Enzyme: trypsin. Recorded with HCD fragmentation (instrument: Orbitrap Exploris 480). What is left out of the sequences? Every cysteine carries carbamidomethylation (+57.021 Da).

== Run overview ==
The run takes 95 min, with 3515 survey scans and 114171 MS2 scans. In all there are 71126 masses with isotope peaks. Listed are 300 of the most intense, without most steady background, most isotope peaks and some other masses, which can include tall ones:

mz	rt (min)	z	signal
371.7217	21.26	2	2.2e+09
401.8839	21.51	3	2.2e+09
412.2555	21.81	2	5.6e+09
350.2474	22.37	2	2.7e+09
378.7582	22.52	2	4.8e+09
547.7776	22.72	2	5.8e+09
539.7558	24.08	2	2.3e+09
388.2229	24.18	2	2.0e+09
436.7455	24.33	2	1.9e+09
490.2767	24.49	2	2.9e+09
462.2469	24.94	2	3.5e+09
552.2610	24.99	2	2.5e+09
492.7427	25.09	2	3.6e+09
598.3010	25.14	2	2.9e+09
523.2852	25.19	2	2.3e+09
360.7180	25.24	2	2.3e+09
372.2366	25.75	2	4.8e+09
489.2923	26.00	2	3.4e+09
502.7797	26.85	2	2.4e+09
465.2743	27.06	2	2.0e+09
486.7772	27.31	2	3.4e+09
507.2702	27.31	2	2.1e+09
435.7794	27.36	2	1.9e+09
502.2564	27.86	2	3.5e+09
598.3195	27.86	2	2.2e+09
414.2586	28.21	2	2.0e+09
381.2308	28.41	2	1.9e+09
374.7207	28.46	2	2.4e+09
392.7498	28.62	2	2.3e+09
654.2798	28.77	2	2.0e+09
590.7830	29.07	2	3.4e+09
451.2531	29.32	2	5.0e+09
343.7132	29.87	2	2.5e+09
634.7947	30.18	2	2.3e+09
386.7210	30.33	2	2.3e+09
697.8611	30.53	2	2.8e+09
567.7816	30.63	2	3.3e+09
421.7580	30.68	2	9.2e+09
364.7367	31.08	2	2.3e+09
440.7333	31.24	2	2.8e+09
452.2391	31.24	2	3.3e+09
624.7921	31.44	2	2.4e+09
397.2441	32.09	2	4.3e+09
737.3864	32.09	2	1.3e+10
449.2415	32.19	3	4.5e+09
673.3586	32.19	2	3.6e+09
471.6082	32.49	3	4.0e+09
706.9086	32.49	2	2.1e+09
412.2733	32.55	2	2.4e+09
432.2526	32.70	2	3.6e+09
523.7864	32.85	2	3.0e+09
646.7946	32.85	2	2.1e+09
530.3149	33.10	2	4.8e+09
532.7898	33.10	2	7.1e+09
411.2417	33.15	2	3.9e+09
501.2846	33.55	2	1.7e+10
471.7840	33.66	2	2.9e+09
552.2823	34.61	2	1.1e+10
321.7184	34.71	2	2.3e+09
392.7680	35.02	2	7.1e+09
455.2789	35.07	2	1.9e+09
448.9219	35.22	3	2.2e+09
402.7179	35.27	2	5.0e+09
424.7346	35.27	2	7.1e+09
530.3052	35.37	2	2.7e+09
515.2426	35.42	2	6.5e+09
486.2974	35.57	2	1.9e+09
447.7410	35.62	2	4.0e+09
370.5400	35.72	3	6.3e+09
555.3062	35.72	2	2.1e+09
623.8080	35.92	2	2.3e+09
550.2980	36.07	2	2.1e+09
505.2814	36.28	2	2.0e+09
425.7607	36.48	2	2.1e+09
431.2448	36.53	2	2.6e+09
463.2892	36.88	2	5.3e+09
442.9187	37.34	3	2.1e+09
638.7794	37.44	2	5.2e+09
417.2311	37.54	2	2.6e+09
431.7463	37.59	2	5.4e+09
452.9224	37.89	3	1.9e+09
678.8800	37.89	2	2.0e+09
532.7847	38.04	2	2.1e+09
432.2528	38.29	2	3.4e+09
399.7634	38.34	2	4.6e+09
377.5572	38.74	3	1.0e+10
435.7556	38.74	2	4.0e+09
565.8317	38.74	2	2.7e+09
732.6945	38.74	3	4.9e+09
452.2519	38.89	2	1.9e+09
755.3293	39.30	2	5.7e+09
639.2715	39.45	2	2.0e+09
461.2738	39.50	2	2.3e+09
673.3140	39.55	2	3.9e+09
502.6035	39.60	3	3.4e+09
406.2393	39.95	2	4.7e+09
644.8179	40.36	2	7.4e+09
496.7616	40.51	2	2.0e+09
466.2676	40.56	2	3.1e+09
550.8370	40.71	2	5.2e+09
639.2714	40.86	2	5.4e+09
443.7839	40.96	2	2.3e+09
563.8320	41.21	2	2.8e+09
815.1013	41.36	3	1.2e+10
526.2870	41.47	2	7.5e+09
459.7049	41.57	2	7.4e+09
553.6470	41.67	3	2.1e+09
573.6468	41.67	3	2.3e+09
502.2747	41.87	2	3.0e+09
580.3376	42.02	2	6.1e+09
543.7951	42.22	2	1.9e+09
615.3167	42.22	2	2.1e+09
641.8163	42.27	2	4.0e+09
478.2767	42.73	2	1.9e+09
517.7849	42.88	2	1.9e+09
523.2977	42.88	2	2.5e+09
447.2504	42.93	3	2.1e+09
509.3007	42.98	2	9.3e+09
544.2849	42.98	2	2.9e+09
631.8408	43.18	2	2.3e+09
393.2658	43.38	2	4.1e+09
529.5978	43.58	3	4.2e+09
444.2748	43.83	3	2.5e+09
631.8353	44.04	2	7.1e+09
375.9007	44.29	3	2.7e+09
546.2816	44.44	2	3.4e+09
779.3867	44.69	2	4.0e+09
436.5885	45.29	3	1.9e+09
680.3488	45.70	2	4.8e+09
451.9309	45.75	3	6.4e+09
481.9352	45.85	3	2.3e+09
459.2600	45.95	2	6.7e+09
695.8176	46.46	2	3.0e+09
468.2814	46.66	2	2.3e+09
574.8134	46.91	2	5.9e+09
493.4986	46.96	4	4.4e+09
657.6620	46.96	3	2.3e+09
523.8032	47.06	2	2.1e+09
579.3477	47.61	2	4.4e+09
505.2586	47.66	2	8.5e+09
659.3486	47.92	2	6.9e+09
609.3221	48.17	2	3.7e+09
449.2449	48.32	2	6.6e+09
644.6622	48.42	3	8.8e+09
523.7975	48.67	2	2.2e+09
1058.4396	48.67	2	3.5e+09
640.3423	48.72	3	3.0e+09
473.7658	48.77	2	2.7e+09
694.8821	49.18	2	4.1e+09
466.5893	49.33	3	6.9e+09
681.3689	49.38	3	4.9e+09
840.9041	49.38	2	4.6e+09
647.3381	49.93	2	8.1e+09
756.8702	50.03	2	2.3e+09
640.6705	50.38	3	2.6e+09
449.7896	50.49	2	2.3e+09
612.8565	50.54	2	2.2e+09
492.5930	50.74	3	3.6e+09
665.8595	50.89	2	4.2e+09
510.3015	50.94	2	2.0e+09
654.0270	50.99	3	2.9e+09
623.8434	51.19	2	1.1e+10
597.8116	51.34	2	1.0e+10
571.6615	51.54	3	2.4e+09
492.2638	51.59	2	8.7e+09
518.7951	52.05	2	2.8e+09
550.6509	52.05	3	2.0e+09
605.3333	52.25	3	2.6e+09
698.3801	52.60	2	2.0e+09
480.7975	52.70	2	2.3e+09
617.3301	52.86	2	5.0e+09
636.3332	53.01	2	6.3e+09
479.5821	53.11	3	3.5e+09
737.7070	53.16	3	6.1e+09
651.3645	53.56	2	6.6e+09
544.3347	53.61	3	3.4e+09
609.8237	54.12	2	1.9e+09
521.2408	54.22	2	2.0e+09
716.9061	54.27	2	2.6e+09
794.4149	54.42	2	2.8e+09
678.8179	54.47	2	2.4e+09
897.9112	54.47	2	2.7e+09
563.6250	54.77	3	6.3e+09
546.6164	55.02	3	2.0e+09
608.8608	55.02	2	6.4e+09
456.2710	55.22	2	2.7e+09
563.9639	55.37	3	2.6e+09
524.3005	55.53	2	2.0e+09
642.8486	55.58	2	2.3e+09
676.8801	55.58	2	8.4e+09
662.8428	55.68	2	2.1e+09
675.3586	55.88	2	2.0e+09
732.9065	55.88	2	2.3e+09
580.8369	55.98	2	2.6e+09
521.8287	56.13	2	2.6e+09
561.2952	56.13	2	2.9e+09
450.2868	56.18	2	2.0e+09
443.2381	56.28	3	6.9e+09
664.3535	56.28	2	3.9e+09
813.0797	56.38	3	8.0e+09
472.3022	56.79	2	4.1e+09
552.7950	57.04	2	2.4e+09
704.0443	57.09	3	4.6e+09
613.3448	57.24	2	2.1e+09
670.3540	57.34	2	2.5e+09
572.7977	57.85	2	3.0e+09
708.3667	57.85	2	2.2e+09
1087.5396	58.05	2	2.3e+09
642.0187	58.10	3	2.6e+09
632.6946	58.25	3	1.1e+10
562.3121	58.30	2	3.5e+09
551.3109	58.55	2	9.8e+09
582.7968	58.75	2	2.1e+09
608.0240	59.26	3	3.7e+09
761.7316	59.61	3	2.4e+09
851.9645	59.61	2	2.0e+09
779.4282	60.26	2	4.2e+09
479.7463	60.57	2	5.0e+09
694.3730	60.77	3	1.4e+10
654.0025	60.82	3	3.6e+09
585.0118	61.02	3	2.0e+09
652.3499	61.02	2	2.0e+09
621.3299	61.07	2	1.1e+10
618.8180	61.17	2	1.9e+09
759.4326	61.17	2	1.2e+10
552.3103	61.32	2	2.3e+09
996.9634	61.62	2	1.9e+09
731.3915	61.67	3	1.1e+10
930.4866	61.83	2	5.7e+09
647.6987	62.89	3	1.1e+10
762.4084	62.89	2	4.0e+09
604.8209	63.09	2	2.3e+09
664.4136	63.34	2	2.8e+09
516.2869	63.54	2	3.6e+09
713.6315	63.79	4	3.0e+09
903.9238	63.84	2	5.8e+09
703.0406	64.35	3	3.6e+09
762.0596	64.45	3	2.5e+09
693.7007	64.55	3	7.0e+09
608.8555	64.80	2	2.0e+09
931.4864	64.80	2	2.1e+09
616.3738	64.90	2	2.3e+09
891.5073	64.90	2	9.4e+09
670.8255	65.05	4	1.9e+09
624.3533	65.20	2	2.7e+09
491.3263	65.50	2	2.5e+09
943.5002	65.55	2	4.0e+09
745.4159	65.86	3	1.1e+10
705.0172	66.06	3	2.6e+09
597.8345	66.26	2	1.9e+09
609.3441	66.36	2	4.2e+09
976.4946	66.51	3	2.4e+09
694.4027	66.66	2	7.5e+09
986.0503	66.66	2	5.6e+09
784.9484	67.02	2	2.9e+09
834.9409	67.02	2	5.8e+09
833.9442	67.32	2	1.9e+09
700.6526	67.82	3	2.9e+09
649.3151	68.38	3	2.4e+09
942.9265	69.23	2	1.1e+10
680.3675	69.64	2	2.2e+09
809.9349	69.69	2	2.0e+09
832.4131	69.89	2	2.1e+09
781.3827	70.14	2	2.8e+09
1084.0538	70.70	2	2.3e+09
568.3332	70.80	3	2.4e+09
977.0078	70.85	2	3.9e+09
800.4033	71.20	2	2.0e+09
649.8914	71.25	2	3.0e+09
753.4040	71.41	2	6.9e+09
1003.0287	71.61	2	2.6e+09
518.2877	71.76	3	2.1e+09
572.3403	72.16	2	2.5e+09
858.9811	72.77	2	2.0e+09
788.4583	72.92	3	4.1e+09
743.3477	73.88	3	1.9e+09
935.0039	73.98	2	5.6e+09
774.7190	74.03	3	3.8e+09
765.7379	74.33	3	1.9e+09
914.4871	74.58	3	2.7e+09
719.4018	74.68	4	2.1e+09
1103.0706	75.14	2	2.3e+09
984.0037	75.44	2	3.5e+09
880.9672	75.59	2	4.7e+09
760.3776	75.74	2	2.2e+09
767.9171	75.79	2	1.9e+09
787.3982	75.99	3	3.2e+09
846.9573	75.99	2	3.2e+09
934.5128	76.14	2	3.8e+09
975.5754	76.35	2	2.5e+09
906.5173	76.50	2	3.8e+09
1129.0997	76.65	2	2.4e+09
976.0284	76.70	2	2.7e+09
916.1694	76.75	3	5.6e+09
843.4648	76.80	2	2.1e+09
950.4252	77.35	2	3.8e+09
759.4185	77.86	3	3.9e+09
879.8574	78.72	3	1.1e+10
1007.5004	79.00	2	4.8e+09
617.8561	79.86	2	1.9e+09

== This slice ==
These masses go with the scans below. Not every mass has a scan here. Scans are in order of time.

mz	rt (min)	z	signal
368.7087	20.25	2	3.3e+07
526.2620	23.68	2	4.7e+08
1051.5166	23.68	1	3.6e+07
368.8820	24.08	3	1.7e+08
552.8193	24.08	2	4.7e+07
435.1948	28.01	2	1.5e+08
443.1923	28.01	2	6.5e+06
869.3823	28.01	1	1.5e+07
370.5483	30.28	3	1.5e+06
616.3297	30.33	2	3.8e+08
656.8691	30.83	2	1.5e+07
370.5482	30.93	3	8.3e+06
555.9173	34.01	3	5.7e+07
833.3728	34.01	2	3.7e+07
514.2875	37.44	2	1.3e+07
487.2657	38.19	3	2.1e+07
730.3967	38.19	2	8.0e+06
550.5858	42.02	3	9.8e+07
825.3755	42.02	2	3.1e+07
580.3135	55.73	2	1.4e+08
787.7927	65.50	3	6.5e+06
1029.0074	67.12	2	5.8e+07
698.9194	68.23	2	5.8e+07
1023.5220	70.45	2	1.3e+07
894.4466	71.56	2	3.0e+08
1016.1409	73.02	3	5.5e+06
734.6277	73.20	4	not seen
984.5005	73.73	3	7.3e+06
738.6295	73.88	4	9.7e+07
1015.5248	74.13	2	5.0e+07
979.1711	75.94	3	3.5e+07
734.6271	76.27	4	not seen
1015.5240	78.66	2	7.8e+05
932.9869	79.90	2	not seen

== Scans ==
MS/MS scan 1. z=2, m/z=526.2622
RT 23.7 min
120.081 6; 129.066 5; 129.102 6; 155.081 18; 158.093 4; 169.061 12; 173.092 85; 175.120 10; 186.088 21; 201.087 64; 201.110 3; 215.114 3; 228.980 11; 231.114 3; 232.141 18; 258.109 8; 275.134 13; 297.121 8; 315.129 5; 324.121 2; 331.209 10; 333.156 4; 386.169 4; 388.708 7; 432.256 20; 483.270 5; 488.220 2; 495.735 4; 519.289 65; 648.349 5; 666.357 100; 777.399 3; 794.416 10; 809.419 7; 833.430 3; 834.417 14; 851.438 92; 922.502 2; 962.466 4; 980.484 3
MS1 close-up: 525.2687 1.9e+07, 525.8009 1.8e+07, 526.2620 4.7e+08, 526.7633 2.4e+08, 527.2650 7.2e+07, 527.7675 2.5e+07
First choice: AEGQFSTVGR [secure]
Fragment annotation:
666.357  y6
851.438  y8
173.092  a2
519.289  y5
201.087  b2
186.088  internal GQ
432.256  y4
232.141  y2
834.417  y8-NH3
331.209  y3
794.416  y7
175.120  y1
258.109  b3
297.121  internal EGQ-H2O
388.708  y7-H2O^2+
120.081  imm F
648.349  y6-H2O
315.129  internal EGQ
962.466  y9-H2O
386.169  b4
333.156  internal GQF
158.093  y1-NH3
980.484  y9
833.430  y8-H2O
215.114  y2-NH3

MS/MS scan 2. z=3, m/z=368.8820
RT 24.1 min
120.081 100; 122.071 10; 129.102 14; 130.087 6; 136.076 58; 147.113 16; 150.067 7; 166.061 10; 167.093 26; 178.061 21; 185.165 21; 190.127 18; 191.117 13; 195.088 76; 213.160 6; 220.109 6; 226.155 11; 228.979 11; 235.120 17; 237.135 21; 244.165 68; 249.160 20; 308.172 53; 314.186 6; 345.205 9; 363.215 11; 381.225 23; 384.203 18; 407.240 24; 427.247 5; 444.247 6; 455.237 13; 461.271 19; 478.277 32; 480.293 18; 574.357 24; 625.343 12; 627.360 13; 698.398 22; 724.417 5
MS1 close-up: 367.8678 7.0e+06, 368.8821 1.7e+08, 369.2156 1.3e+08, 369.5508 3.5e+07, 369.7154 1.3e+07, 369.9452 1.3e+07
First choice: GHLVAFVHPK [secure]
Fragment annotation:
120.081  imm F
195.088  b2
244.165  y2
308.172  b3
478.277  b5
167.093  a2
407.240  b4
381.225  y3
698.398  y6
185.165  internal LV-CO
237.135  internal VH
384.203  internal FVH
480.293  y4
235.120  internal HP
147.113  y1
129.102  y1-H2O
627.360  y5
455.237  internal AFVH
191.117  y3^2+
625.343  b6
363.215  y3-H2O
226.155  y2-H2O
130.087  y1-NH3
213.160  internal LV
314.186  y5^2+
724.417  b7

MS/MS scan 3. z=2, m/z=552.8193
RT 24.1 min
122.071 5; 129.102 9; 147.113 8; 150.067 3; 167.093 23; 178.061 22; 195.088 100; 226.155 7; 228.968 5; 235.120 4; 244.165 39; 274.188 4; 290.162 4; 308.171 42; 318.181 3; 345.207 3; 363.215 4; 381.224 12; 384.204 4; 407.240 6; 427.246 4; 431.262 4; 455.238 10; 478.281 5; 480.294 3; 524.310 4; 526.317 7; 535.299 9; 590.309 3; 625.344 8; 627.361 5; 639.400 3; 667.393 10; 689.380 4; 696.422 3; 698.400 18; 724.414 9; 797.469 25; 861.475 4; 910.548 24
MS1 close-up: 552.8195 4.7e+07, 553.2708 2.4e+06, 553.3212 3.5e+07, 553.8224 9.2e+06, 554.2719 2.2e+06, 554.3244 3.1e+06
The same neutral mass as scan 2, in a different charge state and at about the same time. Recurring here: that scan's b6, b7, y1, y2, y3, y4, y5 and y6.
First choice: GHLVAFVHPK [secure]
Fragment annotation:
195.088  b2
308.171  b3
244.165  y2
797.469  y7
910.548  y8
167.093  a2
698.400  y6
381.224  y3
455.238  internal AFVH
724.414  b7
129.102  y1-H2O
147.113  y1
625.344  b6
226.155  y2-H2O
407.240  b4
478.281  b5
627.361  y5
235.120  internal HP
384.204  internal FVH
431.262  internal LVAF
290.162  b3-H2O
524.310  y9^2+
363.215  y3-H2O
861.475  b8
318.181  internal VAF
696.422  a7
480.294  y4

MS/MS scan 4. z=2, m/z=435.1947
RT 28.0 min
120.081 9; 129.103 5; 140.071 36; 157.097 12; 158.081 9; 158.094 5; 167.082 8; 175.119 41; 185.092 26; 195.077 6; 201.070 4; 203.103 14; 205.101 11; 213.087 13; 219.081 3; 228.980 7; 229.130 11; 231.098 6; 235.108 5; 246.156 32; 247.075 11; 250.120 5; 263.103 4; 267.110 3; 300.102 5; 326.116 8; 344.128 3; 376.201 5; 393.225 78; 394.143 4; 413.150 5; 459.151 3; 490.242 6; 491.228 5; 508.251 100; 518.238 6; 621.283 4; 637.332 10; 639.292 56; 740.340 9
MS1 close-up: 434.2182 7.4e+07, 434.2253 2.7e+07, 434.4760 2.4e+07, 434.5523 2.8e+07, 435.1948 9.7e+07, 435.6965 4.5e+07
First choice: ETMDFAR [secure]
Fragment annotation:
508.251  y4
393.225  y3
639.292  y5
175.119  y1
246.156  y2
203.103  a2
213.087  b2-H2O
247.075  internal MD
229.130  y2-NH3
740.340  y6
120.081  imm F
490.242  y4-H2O
231.098  b2
158.094  y1-NH3
376.201  y3-NH3
235.108  internal DF-CO
491.228  y4-NH3
621.283  y5-H2O
394.143  internal MDF
263.103  internal DF
344.128  b3-H2O
459.151  b4-H2O
219.081  internal MD-CO

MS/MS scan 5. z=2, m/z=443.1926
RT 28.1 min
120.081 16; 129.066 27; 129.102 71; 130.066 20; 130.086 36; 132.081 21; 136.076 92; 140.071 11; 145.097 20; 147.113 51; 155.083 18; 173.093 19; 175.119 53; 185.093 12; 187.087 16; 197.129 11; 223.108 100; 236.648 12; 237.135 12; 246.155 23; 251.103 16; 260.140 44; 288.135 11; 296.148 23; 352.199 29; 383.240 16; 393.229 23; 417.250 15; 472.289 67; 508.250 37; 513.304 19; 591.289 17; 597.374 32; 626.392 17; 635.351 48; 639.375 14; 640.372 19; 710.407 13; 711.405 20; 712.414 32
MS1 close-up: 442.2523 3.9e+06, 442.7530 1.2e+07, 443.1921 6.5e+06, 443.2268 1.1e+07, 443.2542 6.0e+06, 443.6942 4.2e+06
Against scan 4, the neutral mass is about 16.00 Da heavier. The peaks in common include that scan's y1, y2, y3 and y4.
First choice: ETM(ox)DFAR [probable]
Fragment annotation:
175.119  y1
508.250  y4
393.229  y3
246.155  y2
591.289  y5-CH4SO
120.081  imm F

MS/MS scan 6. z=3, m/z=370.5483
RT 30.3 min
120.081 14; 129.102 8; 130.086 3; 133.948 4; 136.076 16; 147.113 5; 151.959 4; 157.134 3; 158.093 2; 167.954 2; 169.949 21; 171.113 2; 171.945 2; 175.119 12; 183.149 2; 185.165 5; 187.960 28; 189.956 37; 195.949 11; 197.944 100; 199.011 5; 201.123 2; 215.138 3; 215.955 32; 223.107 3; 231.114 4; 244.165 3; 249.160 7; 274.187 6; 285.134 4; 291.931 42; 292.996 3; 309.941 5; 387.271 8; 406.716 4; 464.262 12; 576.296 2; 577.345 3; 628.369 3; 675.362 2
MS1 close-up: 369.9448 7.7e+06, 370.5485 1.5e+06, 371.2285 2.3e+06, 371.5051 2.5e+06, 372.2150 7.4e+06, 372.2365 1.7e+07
First choice: LAIHVDGVGTK [probable]
Fragment annotation:
129.102  y1-H2O
147.113  y1
406.716  y8^2+
130.086  y1-NH3
157.134  a2
576.296  y6
675.362  y7

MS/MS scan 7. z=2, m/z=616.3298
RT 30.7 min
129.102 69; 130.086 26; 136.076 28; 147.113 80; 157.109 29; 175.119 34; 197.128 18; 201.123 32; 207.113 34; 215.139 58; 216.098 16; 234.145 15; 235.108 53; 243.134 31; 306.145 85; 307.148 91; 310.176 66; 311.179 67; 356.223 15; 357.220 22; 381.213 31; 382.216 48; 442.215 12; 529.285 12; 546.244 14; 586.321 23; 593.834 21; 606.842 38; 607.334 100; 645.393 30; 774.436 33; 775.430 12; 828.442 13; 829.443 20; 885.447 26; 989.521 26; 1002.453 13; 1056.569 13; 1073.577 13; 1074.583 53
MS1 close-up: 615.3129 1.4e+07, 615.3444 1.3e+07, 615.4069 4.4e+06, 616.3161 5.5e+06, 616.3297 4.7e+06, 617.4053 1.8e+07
First choice: no peptide assigned

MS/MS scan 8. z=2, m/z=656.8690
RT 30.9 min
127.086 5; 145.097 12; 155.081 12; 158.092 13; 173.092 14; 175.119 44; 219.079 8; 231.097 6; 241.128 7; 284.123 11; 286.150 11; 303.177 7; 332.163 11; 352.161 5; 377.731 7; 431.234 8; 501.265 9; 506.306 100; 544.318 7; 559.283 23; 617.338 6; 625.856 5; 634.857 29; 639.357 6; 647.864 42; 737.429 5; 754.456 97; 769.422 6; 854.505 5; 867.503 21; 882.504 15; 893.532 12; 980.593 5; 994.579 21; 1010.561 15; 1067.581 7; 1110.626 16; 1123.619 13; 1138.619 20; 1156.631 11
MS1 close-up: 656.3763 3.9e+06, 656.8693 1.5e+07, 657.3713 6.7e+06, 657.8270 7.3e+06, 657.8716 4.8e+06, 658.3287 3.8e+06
First choice: ATETRPLLQGAR [secure]
Fragment annotation:
506.306  y9^2+
754.456  y7
175.119  y1
647.864  p-H2O^2+
559.283  b5
994.579  y9-NH3
1138.619  b11
1110.626  a11
1010.561  b9
882.504  b8
173.092  b2
158.092  y1-NH3
1123.619  y10-NH3
145.097  a2
155.081  b2-H2O
893.532  y8-NH3
284.123  b3-H2O
286.150  y3-NH3
431.234  y4
1067.581  b10
544.318  y5
303.177  y3
377.731  y7^2+
769.422  b7
231.097  internal TE
854.505  a8
737.429  y7-NH3

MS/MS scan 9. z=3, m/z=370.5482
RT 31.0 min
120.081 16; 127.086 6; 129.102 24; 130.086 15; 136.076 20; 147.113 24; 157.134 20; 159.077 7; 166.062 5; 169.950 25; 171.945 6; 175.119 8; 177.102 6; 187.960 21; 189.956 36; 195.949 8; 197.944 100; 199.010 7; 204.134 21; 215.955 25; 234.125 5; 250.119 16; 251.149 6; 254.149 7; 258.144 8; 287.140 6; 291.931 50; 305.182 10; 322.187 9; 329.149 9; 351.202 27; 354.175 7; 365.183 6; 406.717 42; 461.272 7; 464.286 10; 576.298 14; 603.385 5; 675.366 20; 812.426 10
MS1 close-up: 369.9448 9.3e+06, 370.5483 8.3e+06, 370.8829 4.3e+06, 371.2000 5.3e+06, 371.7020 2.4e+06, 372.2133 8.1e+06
Same precursor as scan 6. Recurring here: that scan's y1, y6, y7 and y8^2+.
First choice: LAIHVDGVGTK [secure]
Fragment annotation:
406.717  y8^2+
147.113  y1
129.102  y1-H2O
675.366  y7
157.134  a2
130.086  y1-NH3
576.298  y6
812.426  y8
305.182  y3
322.187  internal AIH
258.144  internal VGT
461.272  y5

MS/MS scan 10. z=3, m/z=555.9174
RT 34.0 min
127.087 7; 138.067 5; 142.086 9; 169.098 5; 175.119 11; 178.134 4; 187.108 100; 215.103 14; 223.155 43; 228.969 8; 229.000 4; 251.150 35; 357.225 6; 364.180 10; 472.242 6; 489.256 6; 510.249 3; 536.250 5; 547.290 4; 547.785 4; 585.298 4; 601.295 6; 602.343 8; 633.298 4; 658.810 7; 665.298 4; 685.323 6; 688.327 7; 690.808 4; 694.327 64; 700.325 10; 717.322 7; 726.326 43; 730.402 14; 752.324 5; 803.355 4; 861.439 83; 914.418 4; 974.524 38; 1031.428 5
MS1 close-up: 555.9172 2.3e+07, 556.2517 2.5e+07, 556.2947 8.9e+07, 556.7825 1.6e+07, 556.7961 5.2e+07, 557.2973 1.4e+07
First choice: DVADRLEDSEDM(ox)VR [secure]
Fragment annotation:
187.108  a2
694.327  y12-CH4SO^2+
726.326  y12^2+
215.103  b2
175.119  y1
717.322  y12-H2O^2+
658.810  y11-CH4SO^2+
688.327  y6-CH4SO
357.225  y3-CH4SO
601.295  y5-CH4SO
752.324  y6
536.250  y4
690.808  y11^2+
803.355  y7-CH4SO
914.418  b8
665.298  y5
633.298  y10^2+

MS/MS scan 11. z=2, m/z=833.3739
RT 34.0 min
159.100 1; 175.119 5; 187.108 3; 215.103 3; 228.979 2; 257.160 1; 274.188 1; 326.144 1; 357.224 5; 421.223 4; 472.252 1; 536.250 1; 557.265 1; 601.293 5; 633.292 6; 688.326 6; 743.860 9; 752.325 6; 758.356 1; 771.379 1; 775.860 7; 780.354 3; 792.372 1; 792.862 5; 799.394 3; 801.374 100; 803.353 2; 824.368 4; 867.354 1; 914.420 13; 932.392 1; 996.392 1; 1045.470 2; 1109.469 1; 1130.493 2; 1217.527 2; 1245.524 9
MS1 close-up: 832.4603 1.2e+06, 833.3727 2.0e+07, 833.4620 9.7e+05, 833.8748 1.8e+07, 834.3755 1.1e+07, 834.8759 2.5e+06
The same neutral mass as scan 10, at another charge and at about the same time. Shared peaks include scan 10's b2, b8, y1, y4, y6 and y10^2+.
First choice: DVADRLEDSEDM(ox)VR [secure]
Fragment annotation:
801.374  p-CH4SO^2+
914.420  b8
743.860  y13-CH4SO^2+
1245.524  b11
775.860  y13^2+
633.292  y10^2+
752.325  y6
688.326  y6-CH4SO
357.224  y3-CH4SO
175.119  y1
601.293  y5-CH4SO
824.368  p-H2O^2+
421.223  y3
799.394  b7
215.103  b2
187.108  a2
1130.493  b10
803.353  y7-CH4SO
1217.527  a11
1109.469  y9
867.354  y7
257.160  y2-NH3
472.252  y4-CH4SO
996.392  y8
557.265  b5
536.250  y4
932.392  y8-CH4SO
274.188  y2

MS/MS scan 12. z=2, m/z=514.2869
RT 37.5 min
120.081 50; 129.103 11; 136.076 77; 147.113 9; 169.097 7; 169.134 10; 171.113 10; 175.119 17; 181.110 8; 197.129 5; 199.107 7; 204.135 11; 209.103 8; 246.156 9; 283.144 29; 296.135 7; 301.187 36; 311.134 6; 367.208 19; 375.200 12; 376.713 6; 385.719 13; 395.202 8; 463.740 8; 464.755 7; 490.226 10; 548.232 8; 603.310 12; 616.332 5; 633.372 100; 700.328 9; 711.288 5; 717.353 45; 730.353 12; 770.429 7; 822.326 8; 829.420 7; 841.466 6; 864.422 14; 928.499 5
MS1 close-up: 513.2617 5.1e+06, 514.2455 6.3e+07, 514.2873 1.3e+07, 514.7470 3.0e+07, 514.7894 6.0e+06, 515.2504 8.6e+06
First choice: VSAHPFTIR [secure]
Fragment annotation:
633.372  y5
120.081  imm F
367.208  a4
175.119  y1
385.719  y6^2+
395.202  b4
770.429  y6
464.755  y8^2+
296.135  internal SAH
169.097  b2-H2O
376.713  y6-H2O^2+
841.466  y7
928.499  y8

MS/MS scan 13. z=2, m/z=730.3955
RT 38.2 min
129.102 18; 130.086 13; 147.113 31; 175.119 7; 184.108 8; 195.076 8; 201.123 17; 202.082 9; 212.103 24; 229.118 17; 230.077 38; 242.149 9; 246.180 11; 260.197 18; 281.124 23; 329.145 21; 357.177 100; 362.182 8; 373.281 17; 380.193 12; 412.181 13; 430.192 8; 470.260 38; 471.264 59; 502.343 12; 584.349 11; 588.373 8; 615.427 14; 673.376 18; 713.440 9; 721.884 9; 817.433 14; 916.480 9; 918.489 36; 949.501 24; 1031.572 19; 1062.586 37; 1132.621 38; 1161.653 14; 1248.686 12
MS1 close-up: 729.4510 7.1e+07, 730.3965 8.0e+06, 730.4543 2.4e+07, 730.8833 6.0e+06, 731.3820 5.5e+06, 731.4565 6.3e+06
First choice: NPSVLSDKMDLIK [secure]
Fragment annotation:
1062.586  y9
147.113  y1
949.501  y8
212.103  b2
281.124  b3-H2O
129.102  y1-H2O
673.376  y12^2+
260.197  y2
373.281  y3
1161.653  y10
130.086  y1-NH3
1248.686  y11
380.193  b4-H2O
721.884  p-NH3^2+
184.108  a2
195.076  b2-NH3

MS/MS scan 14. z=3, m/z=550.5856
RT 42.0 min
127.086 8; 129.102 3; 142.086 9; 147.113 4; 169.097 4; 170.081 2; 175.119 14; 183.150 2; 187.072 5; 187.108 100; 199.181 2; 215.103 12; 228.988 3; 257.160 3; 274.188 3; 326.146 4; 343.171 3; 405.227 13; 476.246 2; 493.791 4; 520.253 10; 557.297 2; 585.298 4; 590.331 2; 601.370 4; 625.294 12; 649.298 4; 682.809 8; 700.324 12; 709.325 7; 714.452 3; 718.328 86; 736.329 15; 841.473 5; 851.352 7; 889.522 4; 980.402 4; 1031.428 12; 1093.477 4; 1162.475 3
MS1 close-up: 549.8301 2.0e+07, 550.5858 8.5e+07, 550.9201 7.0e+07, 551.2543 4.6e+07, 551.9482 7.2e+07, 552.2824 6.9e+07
Compared with scan 10, the neutral mass is about 16.00 Da lighter. Recurring here: that scan's b2 and y1. Moved by the same mass, divided by the ion's charge: that scan's y4 to 520.253, y5 to 649.298, y6 to 736.329, y10^2+ to 625.294, y11^2+ to 682.809.
First choice: DVADRLEDSEDMVR [secure]
Fragment annotation:
187.108  a2
718.328  y12^2+
736.329  y6
175.119  y1
405.227  y3
215.103  b2
625.294  y10^2+
520.253  y4
682.809  y11^2+
709.325  y12-H2O^2+
851.352  y7
187.072  internal AD
1093.477  y9
649.298  y5
980.402  y8
257.160  y2-NH3
343.171  internal ADR
274.188  y2

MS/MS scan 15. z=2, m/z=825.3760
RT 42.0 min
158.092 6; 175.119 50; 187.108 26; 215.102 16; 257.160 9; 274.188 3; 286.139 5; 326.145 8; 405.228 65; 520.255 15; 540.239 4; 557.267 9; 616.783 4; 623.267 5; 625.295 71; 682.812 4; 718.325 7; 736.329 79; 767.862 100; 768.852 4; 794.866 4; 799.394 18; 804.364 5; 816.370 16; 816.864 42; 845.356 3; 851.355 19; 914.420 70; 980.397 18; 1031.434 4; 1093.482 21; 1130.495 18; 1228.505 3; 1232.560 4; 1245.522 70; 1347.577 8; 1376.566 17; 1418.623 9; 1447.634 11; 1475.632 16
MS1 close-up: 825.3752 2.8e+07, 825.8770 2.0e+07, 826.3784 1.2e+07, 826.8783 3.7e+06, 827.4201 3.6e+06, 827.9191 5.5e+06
Same neutral mass as scan 14, in a different charge state and at about the same time. Shared peaks include scan 14's y4, y6, y7, y8, y9, y10^2+, y11^2+ and y12^2+.
First choice: DVADRLEDSEDMVR [secure]
Fragment annotation:
767.862  y13^2+
736.329  y6
625.295  y10^2+
914.420  b8
1245.522  b11
405.228  y3
175.119  y1
816.864  p-NH3^2+
187.108  a2
1093.482  y9
851.355  y7
980.397  y8
799.394  b7
1130.495  b10
1376.566  b12
816.370  p-H2O^2+
1475.632  b13
215.102  b2
520.255  y4
1447.634  a13
557.267  b5
257.160  y2-NH3
1418.623  y12-NH3
1347.577  y11-NH3
718.325  y12^2+
158.092  y1-NH3
286.139  b3
623.267  b11^2+
682.812  y11^2+
616.783  y10-NH3^2+
540.239  b5-NH3
1232.560  y10-NH3
274.188  y2
1228.505  b11-NH3

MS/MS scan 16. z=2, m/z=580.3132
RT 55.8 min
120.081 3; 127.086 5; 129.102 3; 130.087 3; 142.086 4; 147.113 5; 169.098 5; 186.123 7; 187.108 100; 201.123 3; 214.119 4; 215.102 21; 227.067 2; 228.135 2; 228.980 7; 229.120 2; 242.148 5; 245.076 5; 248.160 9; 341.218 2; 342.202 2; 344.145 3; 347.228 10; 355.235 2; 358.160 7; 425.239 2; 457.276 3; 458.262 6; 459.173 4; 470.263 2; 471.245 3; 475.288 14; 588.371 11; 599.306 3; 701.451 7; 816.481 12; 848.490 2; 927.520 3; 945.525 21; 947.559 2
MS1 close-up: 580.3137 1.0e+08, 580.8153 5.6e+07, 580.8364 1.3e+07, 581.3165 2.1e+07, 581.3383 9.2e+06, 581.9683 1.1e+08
First choice: DVEDLIQVTK [secure]
Fragment annotation:
187.108  a2
215.102  b2
945.525  y8
475.288  y4
816.481  y7
588.371  y5
347.228  y3
248.160  y2
701.451  y6
358.160  internal EDL
458.262  y4-NH3
147.113  y1
245.076  internal ED
242.148  internal IQ
459.173  b4
457.276  y4-H2O
129.102  y1-H2O
201.123  internal VT
344.145  b3
130.087  y1-NH3
471.245  internal EDLI
927.520  y8-H2O
341.218  internal IQV
229.120  internal VE
342.202  internal DLI
470.263  internal DLIQ
355.235  internal LIQ
228.135  internal QV
227.067  internal ED-H2O

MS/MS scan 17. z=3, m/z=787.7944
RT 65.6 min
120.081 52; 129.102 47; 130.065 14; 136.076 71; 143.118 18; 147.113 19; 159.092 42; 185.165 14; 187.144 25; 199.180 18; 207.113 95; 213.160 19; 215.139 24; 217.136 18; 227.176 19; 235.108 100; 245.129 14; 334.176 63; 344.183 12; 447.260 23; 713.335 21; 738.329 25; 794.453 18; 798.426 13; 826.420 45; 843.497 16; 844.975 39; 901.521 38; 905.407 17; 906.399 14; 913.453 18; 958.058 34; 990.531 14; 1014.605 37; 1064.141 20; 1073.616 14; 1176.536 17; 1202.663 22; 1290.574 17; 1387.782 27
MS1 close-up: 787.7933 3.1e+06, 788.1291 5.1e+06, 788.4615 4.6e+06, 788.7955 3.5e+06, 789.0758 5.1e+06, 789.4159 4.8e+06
First choice: unidentified

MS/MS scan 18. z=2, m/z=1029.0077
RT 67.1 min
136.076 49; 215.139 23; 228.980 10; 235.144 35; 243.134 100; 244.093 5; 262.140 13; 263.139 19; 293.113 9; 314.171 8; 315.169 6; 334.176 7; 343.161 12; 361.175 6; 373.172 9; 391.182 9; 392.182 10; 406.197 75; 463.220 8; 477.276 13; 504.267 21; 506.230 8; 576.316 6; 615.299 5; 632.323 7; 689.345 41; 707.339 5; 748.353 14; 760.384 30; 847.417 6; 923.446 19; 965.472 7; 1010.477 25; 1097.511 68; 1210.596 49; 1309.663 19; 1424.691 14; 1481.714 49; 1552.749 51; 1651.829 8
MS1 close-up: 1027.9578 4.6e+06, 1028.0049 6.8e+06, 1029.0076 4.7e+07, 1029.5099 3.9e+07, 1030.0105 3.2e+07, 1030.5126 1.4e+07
First choice: none found

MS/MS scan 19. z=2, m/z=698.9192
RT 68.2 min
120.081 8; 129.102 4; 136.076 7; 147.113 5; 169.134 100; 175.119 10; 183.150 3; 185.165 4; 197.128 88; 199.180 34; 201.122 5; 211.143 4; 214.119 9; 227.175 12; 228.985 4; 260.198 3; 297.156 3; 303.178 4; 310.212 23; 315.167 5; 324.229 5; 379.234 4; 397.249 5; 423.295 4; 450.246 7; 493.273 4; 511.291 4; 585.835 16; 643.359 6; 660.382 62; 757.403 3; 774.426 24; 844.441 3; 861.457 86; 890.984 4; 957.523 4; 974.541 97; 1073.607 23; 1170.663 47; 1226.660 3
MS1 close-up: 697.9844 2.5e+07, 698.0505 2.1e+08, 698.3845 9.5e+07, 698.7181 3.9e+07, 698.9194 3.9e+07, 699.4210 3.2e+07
First choice: LLPVISNPLFQR [favoured]; LLPIVSNPLFQR [outside chance]
The order of two neighbouring residues is in doubt.
Fragment annotation for the first candidate:
169.134  internal PV-CO
974.541  y8
197.128  internal PV
861.457  y7
660.382  y5
1170.663  y10
199.180  a2
774.426  y6
1073.607  y9
310.212  internal LPV
585.835  y10^2+
227.175  b2
175.119  y1
120.081  imm F
450.246  y3
643.359  y5-NH3
201.122  internal IS
324.229  b3
315.167  internal ISN
423.295  b4
303.178  y2
957.523  y8-NH3
511.291  internal PVISN
211.143  internal LP
757.403  y6-NH3
183.150  internal LP-CO
297.156  internal ISN-H2O

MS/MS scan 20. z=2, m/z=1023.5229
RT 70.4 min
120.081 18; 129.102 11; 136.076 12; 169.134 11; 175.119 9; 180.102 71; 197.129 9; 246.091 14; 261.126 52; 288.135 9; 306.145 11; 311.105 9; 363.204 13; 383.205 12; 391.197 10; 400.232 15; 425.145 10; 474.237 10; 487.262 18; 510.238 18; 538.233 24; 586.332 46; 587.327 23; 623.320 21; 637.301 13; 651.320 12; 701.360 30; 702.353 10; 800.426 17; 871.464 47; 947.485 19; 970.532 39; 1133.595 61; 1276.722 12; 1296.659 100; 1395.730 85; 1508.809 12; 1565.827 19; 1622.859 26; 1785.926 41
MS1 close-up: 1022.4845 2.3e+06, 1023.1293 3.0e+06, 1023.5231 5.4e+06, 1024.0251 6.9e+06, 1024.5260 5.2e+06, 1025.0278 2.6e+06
First choice: IM(ox)YGGIVYYVAVDVSPQR [secure]
Fragment annotation:
1296.659  y11
1395.730  y12
1133.595  y10
261.126  b2
871.464  y8
586.332  y5
1785.926  y16
970.532  y9
701.360  y6
1622.859  y15
538.233  b5
623.320  a6
1565.827  y14
487.262  y4
510.238  a5
800.426  y7
400.232  y3
1508.809  y13
136.076  imm Y
651.320  b6
383.205  y3-NH3
474.237  b5-CH4SO
391.197  internal YGGI
311.105  internal M(ox)Y
197.129  b2-CH4SO
175.119  y1

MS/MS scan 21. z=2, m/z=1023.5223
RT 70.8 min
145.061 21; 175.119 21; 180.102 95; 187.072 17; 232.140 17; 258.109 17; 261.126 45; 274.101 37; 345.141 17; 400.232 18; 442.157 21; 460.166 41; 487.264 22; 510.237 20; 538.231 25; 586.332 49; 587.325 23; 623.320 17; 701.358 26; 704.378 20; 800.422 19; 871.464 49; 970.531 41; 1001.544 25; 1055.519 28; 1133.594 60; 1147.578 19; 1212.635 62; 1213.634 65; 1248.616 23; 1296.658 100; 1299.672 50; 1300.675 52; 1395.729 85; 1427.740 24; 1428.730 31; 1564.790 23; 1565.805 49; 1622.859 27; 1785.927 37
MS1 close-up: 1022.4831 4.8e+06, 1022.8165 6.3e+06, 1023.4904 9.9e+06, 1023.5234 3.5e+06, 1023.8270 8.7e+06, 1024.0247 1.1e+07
The same precursor as scan 20 and at about the same time. Recurring here: that scan's y7, y8, y9, y10, y11, y12, y15 and y16.
First choice: IM(ox)YGGIVYYVAVDVSPQR [secure]
Fragment annotation:
1296.658  y11
1395.729  y12
1133.594  y10
586.332  y5
871.464  y8
261.126  b2
970.531  y9
1785.927  y16
1622.859  y15
701.358  y6
538.231  b5
487.264  y4
175.119  y1
510.237  a5
800.422  y7
400.232  y3
Likely co-fragmented peptide: SGEADIAMAIGVEQMHQSPNPTVVEMIGR [z=3] - b2 145.061, y2 232.140, b3 274.101, b4 345.141, b5 460.166, y6 704.378, y9 1001.544, y11 1212.635, y12 1299.672, y13 1427.740, y14 1564.790

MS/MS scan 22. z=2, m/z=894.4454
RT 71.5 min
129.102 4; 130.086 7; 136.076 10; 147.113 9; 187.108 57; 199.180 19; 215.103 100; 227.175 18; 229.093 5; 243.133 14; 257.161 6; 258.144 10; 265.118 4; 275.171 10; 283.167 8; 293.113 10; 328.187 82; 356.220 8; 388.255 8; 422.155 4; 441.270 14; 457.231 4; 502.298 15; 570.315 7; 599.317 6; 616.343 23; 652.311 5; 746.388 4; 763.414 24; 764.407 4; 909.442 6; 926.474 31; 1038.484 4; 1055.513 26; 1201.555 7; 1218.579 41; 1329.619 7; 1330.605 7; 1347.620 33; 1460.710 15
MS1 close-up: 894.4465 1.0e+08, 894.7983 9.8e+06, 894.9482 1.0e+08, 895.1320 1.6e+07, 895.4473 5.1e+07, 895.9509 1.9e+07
First choice: DVLLEYEYFNNLQK [secure]
Fragment annotation:
215.103  b2
328.187  b3
187.108  a2
1218.579  y9
1347.620  y10
926.474  y7
1055.513  y8
763.414  y6
616.343  y5
199.180  internal LL-CO
227.175  internal LL
1460.710  y11
502.298  y4
441.270  b4
243.133  internal LE
258.144  y2-NH3
136.076  imm Y
275.171  y2
293.113  internal EY
147.113  y1
356.220  internal LLE
388.255  y3
570.315  b5
1330.605  y10-NH3
130.086  y1-NH3
1201.555  y9-NH3
1329.619  y10-H2O
909.442  y7-NH3
257.161  y2-H2O
599.317  y5-NH3
229.093  internal NN
1038.484  y8-NH3
129.102  y1-H2O
265.118  internal EY-CO
746.388  y6-NH3
422.155  internal EYE

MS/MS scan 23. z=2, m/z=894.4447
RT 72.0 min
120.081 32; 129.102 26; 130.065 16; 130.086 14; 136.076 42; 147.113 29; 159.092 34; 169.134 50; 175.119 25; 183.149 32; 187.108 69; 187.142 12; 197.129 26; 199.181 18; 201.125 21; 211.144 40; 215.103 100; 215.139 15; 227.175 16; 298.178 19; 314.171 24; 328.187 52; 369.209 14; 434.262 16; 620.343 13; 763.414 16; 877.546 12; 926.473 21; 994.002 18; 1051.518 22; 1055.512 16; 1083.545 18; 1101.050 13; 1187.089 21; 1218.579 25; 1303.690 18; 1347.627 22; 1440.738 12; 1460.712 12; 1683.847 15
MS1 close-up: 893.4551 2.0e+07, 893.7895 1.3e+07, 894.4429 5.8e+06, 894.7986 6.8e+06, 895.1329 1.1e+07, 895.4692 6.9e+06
Same precursor as scan 22. Recurring here: scan 22's b3, y1, y6, y7, y8, y9, y10 and y11.
First choice: DVLLEYEYFNNLQK [secure]
Fragment annotation:
215.103  b2
187.108  a2
328.187  b3
136.076  imm Y
120.081  imm F
147.113  y1
129.102  y1-H2O
1218.579  y9
1347.627  y10
926.473  y7
199.181  internal LL-CO
763.414  y6
227.175  internal LL
1055.512  y8
130.086  y1-NH3
1460.712  y11

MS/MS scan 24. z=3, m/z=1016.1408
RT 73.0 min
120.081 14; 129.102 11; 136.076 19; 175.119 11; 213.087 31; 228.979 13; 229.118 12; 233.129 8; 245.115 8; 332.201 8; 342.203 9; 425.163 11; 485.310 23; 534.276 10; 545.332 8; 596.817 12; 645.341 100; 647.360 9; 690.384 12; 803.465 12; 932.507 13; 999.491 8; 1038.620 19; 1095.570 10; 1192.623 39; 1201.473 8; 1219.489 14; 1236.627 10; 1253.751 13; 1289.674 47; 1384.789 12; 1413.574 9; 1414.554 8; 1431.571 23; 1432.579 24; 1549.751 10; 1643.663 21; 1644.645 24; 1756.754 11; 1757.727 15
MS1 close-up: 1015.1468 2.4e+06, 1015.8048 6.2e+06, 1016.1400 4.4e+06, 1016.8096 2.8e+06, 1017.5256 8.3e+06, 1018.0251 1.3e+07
First choice: ETDEDYRYFPDPDLPPYEISSDLIR at M+1 [probable]
Fragment annotation:
645.341  y11^2+
1289.674  y11
1192.623  y10
213.087  b2-H2O
1432.579  b11 M+1
1431.571  b11
1643.663  b13
136.076  imm Y
120.081  imm F
1219.489  b9
932.507  y8
229.118  internal DL
596.817  y10^2+
803.465  y7
690.384  y6
175.119  y1
1095.570  y9
342.203  internal DLI
1413.574  b11-H2O
1201.473  b9-H2O
1414.554  b11-NH3

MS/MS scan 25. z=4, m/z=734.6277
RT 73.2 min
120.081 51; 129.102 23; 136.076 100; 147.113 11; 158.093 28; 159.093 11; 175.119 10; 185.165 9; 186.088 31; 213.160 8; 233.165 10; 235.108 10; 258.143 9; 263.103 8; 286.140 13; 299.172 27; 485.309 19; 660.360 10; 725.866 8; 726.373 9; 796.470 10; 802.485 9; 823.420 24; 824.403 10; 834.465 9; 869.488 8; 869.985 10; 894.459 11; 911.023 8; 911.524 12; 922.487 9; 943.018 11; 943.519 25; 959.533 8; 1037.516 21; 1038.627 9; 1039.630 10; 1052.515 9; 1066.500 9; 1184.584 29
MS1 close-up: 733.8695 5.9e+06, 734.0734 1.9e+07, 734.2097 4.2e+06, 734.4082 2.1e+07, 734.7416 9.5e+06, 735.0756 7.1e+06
First choice: RQGIILDYYITNVGDDLELIMSHTR [uncertain]
Fragment annotation:
136.076  imm Y
1184.584  y20^2+
158.093  y1-NH3
299.172  internal QGI
660.360  b11-NH3^2+
796.470  b7
175.119  y1
726.373  y6-H2O
959.533  b8

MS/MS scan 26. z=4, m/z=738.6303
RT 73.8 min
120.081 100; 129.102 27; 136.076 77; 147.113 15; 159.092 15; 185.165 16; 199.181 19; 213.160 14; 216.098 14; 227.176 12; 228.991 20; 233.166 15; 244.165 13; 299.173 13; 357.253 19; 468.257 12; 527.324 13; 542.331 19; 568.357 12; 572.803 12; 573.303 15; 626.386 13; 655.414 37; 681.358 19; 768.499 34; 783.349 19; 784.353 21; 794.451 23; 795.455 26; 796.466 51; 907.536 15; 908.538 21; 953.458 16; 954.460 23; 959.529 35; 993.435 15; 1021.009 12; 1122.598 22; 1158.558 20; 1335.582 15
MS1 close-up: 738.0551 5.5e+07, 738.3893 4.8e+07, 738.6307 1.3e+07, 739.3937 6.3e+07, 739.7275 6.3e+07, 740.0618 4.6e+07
First choice: RQGIILDYYITNVGDDLELIM(ox)SHTR [uncertain]
Fragment annotation:
136.076  imm Y
796.466  b7
959.529  b8
1122.598  b9
299.173  internal QGI
568.357  b5
Likely co-fragmented peptide: GDMEEFKGVVENIIIGQPIK [z=3] - y1 147.113, y5 542.331, y6 655.414, y7 768.499, b9 993.435, b12 1335.582

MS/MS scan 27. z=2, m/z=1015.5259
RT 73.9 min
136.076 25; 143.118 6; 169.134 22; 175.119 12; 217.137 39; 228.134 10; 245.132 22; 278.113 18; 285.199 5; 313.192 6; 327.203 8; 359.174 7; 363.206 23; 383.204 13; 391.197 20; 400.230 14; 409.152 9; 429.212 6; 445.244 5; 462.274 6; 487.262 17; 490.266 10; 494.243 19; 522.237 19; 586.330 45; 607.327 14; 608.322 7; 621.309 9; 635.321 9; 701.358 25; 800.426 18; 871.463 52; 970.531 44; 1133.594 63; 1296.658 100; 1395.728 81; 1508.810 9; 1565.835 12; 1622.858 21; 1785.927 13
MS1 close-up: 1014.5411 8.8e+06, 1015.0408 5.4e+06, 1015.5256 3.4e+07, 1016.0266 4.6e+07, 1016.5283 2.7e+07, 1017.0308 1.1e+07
Against scan 21, this peptide measures about 15.99 Da lighter. The peaks in common include scan 21's y7, y8, y9, y10, y11, y12, y15 and y16. Shifted by that mass: that scan's b2 to 245.132, b5 to 522.237.
First choice: IMYGGIVYYVAVDVSPQR [secure]
Fragment annotation:
1296.658  y11
1395.728  y12
1133.594  y10
871.463  y8
586.330  y5
970.531  y9
217.137  a2
136.076  imm Y
701.358  y6
245.132  b2
1622.858  y15
391.197  internal YGGI
522.237  b5
494.243  a5
800.426  y7
278.113  internal YGG
487.262  y4
400.230  y3
607.327  a6
1785.927  y16
383.204  y3-NH3
1565.835  y14
175.119  y1
228.134  internal GGI
1508.810  y13
409.152  internal MYGG
635.321  b6
327.203  internal GGIV

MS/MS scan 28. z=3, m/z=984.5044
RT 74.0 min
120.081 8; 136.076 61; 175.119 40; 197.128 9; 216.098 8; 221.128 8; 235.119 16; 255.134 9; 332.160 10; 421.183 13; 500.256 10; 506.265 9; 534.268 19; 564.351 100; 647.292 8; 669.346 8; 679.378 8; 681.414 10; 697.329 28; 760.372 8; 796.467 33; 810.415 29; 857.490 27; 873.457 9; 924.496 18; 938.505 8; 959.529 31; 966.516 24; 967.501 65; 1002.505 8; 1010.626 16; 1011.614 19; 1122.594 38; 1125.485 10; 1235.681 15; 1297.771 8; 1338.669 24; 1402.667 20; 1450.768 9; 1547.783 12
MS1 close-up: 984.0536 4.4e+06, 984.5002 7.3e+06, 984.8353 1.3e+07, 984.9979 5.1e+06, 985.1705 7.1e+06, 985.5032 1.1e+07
First choice: RQGIILDYYITNVGDDLELIM(ox)SHTR [secure]
Fragment annotation:
136.076  imm Y
175.119  y1
1122.594  b9
796.467  b7
959.529  b8
1338.669  b23^2+
1402.667  y12
1235.681  b10
500.256  y4
873.457  y7
1450.768  b12
1002.505  y8
216.098  internal TN
760.372  y6
647.292  y5
938.505  y8-CH4SO

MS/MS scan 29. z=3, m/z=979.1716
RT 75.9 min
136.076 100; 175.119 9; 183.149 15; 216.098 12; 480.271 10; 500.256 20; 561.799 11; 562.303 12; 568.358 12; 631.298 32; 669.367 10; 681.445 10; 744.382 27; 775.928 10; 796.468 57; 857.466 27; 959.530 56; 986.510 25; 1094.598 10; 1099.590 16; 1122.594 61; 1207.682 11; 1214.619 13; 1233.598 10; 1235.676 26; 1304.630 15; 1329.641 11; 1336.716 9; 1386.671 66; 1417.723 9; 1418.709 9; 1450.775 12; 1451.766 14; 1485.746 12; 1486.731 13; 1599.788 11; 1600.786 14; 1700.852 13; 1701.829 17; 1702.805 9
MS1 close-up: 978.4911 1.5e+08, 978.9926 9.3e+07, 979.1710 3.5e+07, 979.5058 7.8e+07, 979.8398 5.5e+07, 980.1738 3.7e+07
Compared with scan 28, the neutral mass is about 16.00 Da lighter. Shared peaks include that scan's b7, b8, b9, b10, b12, y1 and y4. Moved by the same mass: scan 28's y5 to 631.298, y6 to 744.382, y7 to 857.466, y8 to 986.510, y12 to 1386.671.
First choice: RQGIILDYYITNVGDDLELIMSHTR [secure]
Fragment annotation:
136.076  imm Y
1386.671  y12
1122.594  b9
796.468  b7
959.530  b8
631.298  y5
744.382  y6
857.466  y7
1235.676  b10
986.510  y8
500.256  y4
1099.590  y9
1600.786  y14 M+1
1214.619  y10
1700.852  y15
1485.746  y13
216.098  internal TN
568.358  b5
562.303  b9^2+ M+1
1450.775  b12
561.799  b9^2+
1207.682  a10
1599.788  y14
1329.641  y11
1094.598  a9
681.445  b6
480.271  b8^2+
175.119  y1
1336.716  b11

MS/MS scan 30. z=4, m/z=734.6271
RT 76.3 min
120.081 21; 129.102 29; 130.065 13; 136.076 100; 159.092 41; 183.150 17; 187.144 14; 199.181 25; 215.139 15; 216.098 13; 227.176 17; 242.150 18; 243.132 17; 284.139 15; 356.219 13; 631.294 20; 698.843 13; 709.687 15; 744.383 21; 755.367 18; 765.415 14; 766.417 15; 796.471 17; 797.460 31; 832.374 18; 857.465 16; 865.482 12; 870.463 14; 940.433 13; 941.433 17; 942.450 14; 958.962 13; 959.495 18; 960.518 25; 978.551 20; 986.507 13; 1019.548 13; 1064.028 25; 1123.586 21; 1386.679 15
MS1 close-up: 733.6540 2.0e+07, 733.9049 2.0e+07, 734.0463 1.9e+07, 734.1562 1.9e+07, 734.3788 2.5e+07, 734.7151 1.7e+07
The same neutral mass as scan 29, in a different charge state and at about the same time. The peaks in common include scan 29's b7, y5, y6, y7, y8 and y12.
First choice: RQGIILDYYITNVGDDLELIMSHTR [probable]
Fragment annotation:
136.076  imm Y
744.383  y6
631.294  y5
796.471  b7
857.465  y7
1386.679  y12
766.417  b13-H2O^2+
986.507  y8
356.219  internal LEL

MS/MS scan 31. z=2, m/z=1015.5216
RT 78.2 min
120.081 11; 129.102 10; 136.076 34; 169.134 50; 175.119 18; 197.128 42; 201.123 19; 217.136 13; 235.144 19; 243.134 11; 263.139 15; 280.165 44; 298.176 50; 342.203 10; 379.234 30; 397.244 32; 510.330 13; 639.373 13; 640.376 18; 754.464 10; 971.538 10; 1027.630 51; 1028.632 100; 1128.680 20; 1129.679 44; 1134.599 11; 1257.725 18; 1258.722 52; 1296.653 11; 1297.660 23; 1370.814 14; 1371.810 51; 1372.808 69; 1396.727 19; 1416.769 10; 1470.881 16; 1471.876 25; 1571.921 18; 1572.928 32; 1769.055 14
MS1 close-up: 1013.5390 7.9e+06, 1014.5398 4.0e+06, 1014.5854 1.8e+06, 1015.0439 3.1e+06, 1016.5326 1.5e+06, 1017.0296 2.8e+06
First choice: IMYGGIVYYVAVDVSPQR [uncertain]
Fragment annotation:
136.076  imm Y
175.119  y1
217.136  a2
1296.653  y11

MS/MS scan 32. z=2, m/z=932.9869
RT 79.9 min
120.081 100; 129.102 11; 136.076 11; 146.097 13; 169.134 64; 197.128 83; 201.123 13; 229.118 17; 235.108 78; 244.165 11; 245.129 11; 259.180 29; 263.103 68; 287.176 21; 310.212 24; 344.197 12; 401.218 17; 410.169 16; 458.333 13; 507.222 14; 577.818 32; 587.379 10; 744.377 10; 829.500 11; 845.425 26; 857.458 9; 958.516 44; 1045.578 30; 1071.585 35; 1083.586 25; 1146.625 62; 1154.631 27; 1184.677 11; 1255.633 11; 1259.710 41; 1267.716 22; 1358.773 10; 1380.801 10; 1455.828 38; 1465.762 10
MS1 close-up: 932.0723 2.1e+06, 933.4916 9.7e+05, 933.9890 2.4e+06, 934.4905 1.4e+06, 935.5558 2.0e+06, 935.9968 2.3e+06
First choice: no confident match

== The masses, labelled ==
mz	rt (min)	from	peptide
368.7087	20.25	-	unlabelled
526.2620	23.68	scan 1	AEGQFSTVGR
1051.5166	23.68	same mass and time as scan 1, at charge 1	AEGQFSTVGR
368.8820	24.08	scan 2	GHLVAFVHPK
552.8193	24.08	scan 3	GHLVAFVHPK
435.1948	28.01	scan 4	ETMDFAR
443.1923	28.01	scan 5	ETM(ox)DFAR
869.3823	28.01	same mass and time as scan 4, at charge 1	ETMDFAR
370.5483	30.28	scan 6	LAIHVDGVGTK
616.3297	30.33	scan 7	unlabelled
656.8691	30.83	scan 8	ATETRPLLQGAR
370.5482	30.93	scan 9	LAIHVDGVGTK
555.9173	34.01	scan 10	DVADRLEDSEDM(ox)VR
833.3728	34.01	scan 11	DVADRLEDSEDM(ox)VR
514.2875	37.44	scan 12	VSAHPFTIR
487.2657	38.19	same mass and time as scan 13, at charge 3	NPSVLSDKMDLIK
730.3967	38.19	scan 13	NPSVLSDKMDLIK
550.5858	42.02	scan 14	DVADRLEDSEDMVR
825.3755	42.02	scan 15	DVADRLEDSEDMVR
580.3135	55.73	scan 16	DVEDLIQVTK
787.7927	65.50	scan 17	unlabelled
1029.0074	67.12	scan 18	unlabelled
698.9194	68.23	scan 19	LLPVISNPLFQR (uncertain)
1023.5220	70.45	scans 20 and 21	IM(ox)YGGIVYYVAVDVSPQR
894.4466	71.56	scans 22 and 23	DVLLEYEYFNNLQK
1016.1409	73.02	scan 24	ETDEDYRYFPDPDLPPYEISSDLIR at M+1
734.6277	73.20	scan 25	RQGIILDYYITNVGDDLELIMSHTR (uncertain)
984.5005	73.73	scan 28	RQGIILDYYITNVGDDLELIM(ox)SHTR
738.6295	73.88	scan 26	RQGIILDYYITNVGDDLELIM(ox)SHTR (uncertain)
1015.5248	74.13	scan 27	IMYGGIVYYVAVDVSPQR
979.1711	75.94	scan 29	RQGIILDYYITNVGDDLELIMSHTR
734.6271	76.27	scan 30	RQGIILDYYITNVGDDLELIMSHTR
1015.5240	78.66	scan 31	IMYGGIVYYVAVDVSPQR (uncertain)
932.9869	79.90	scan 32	unlabelled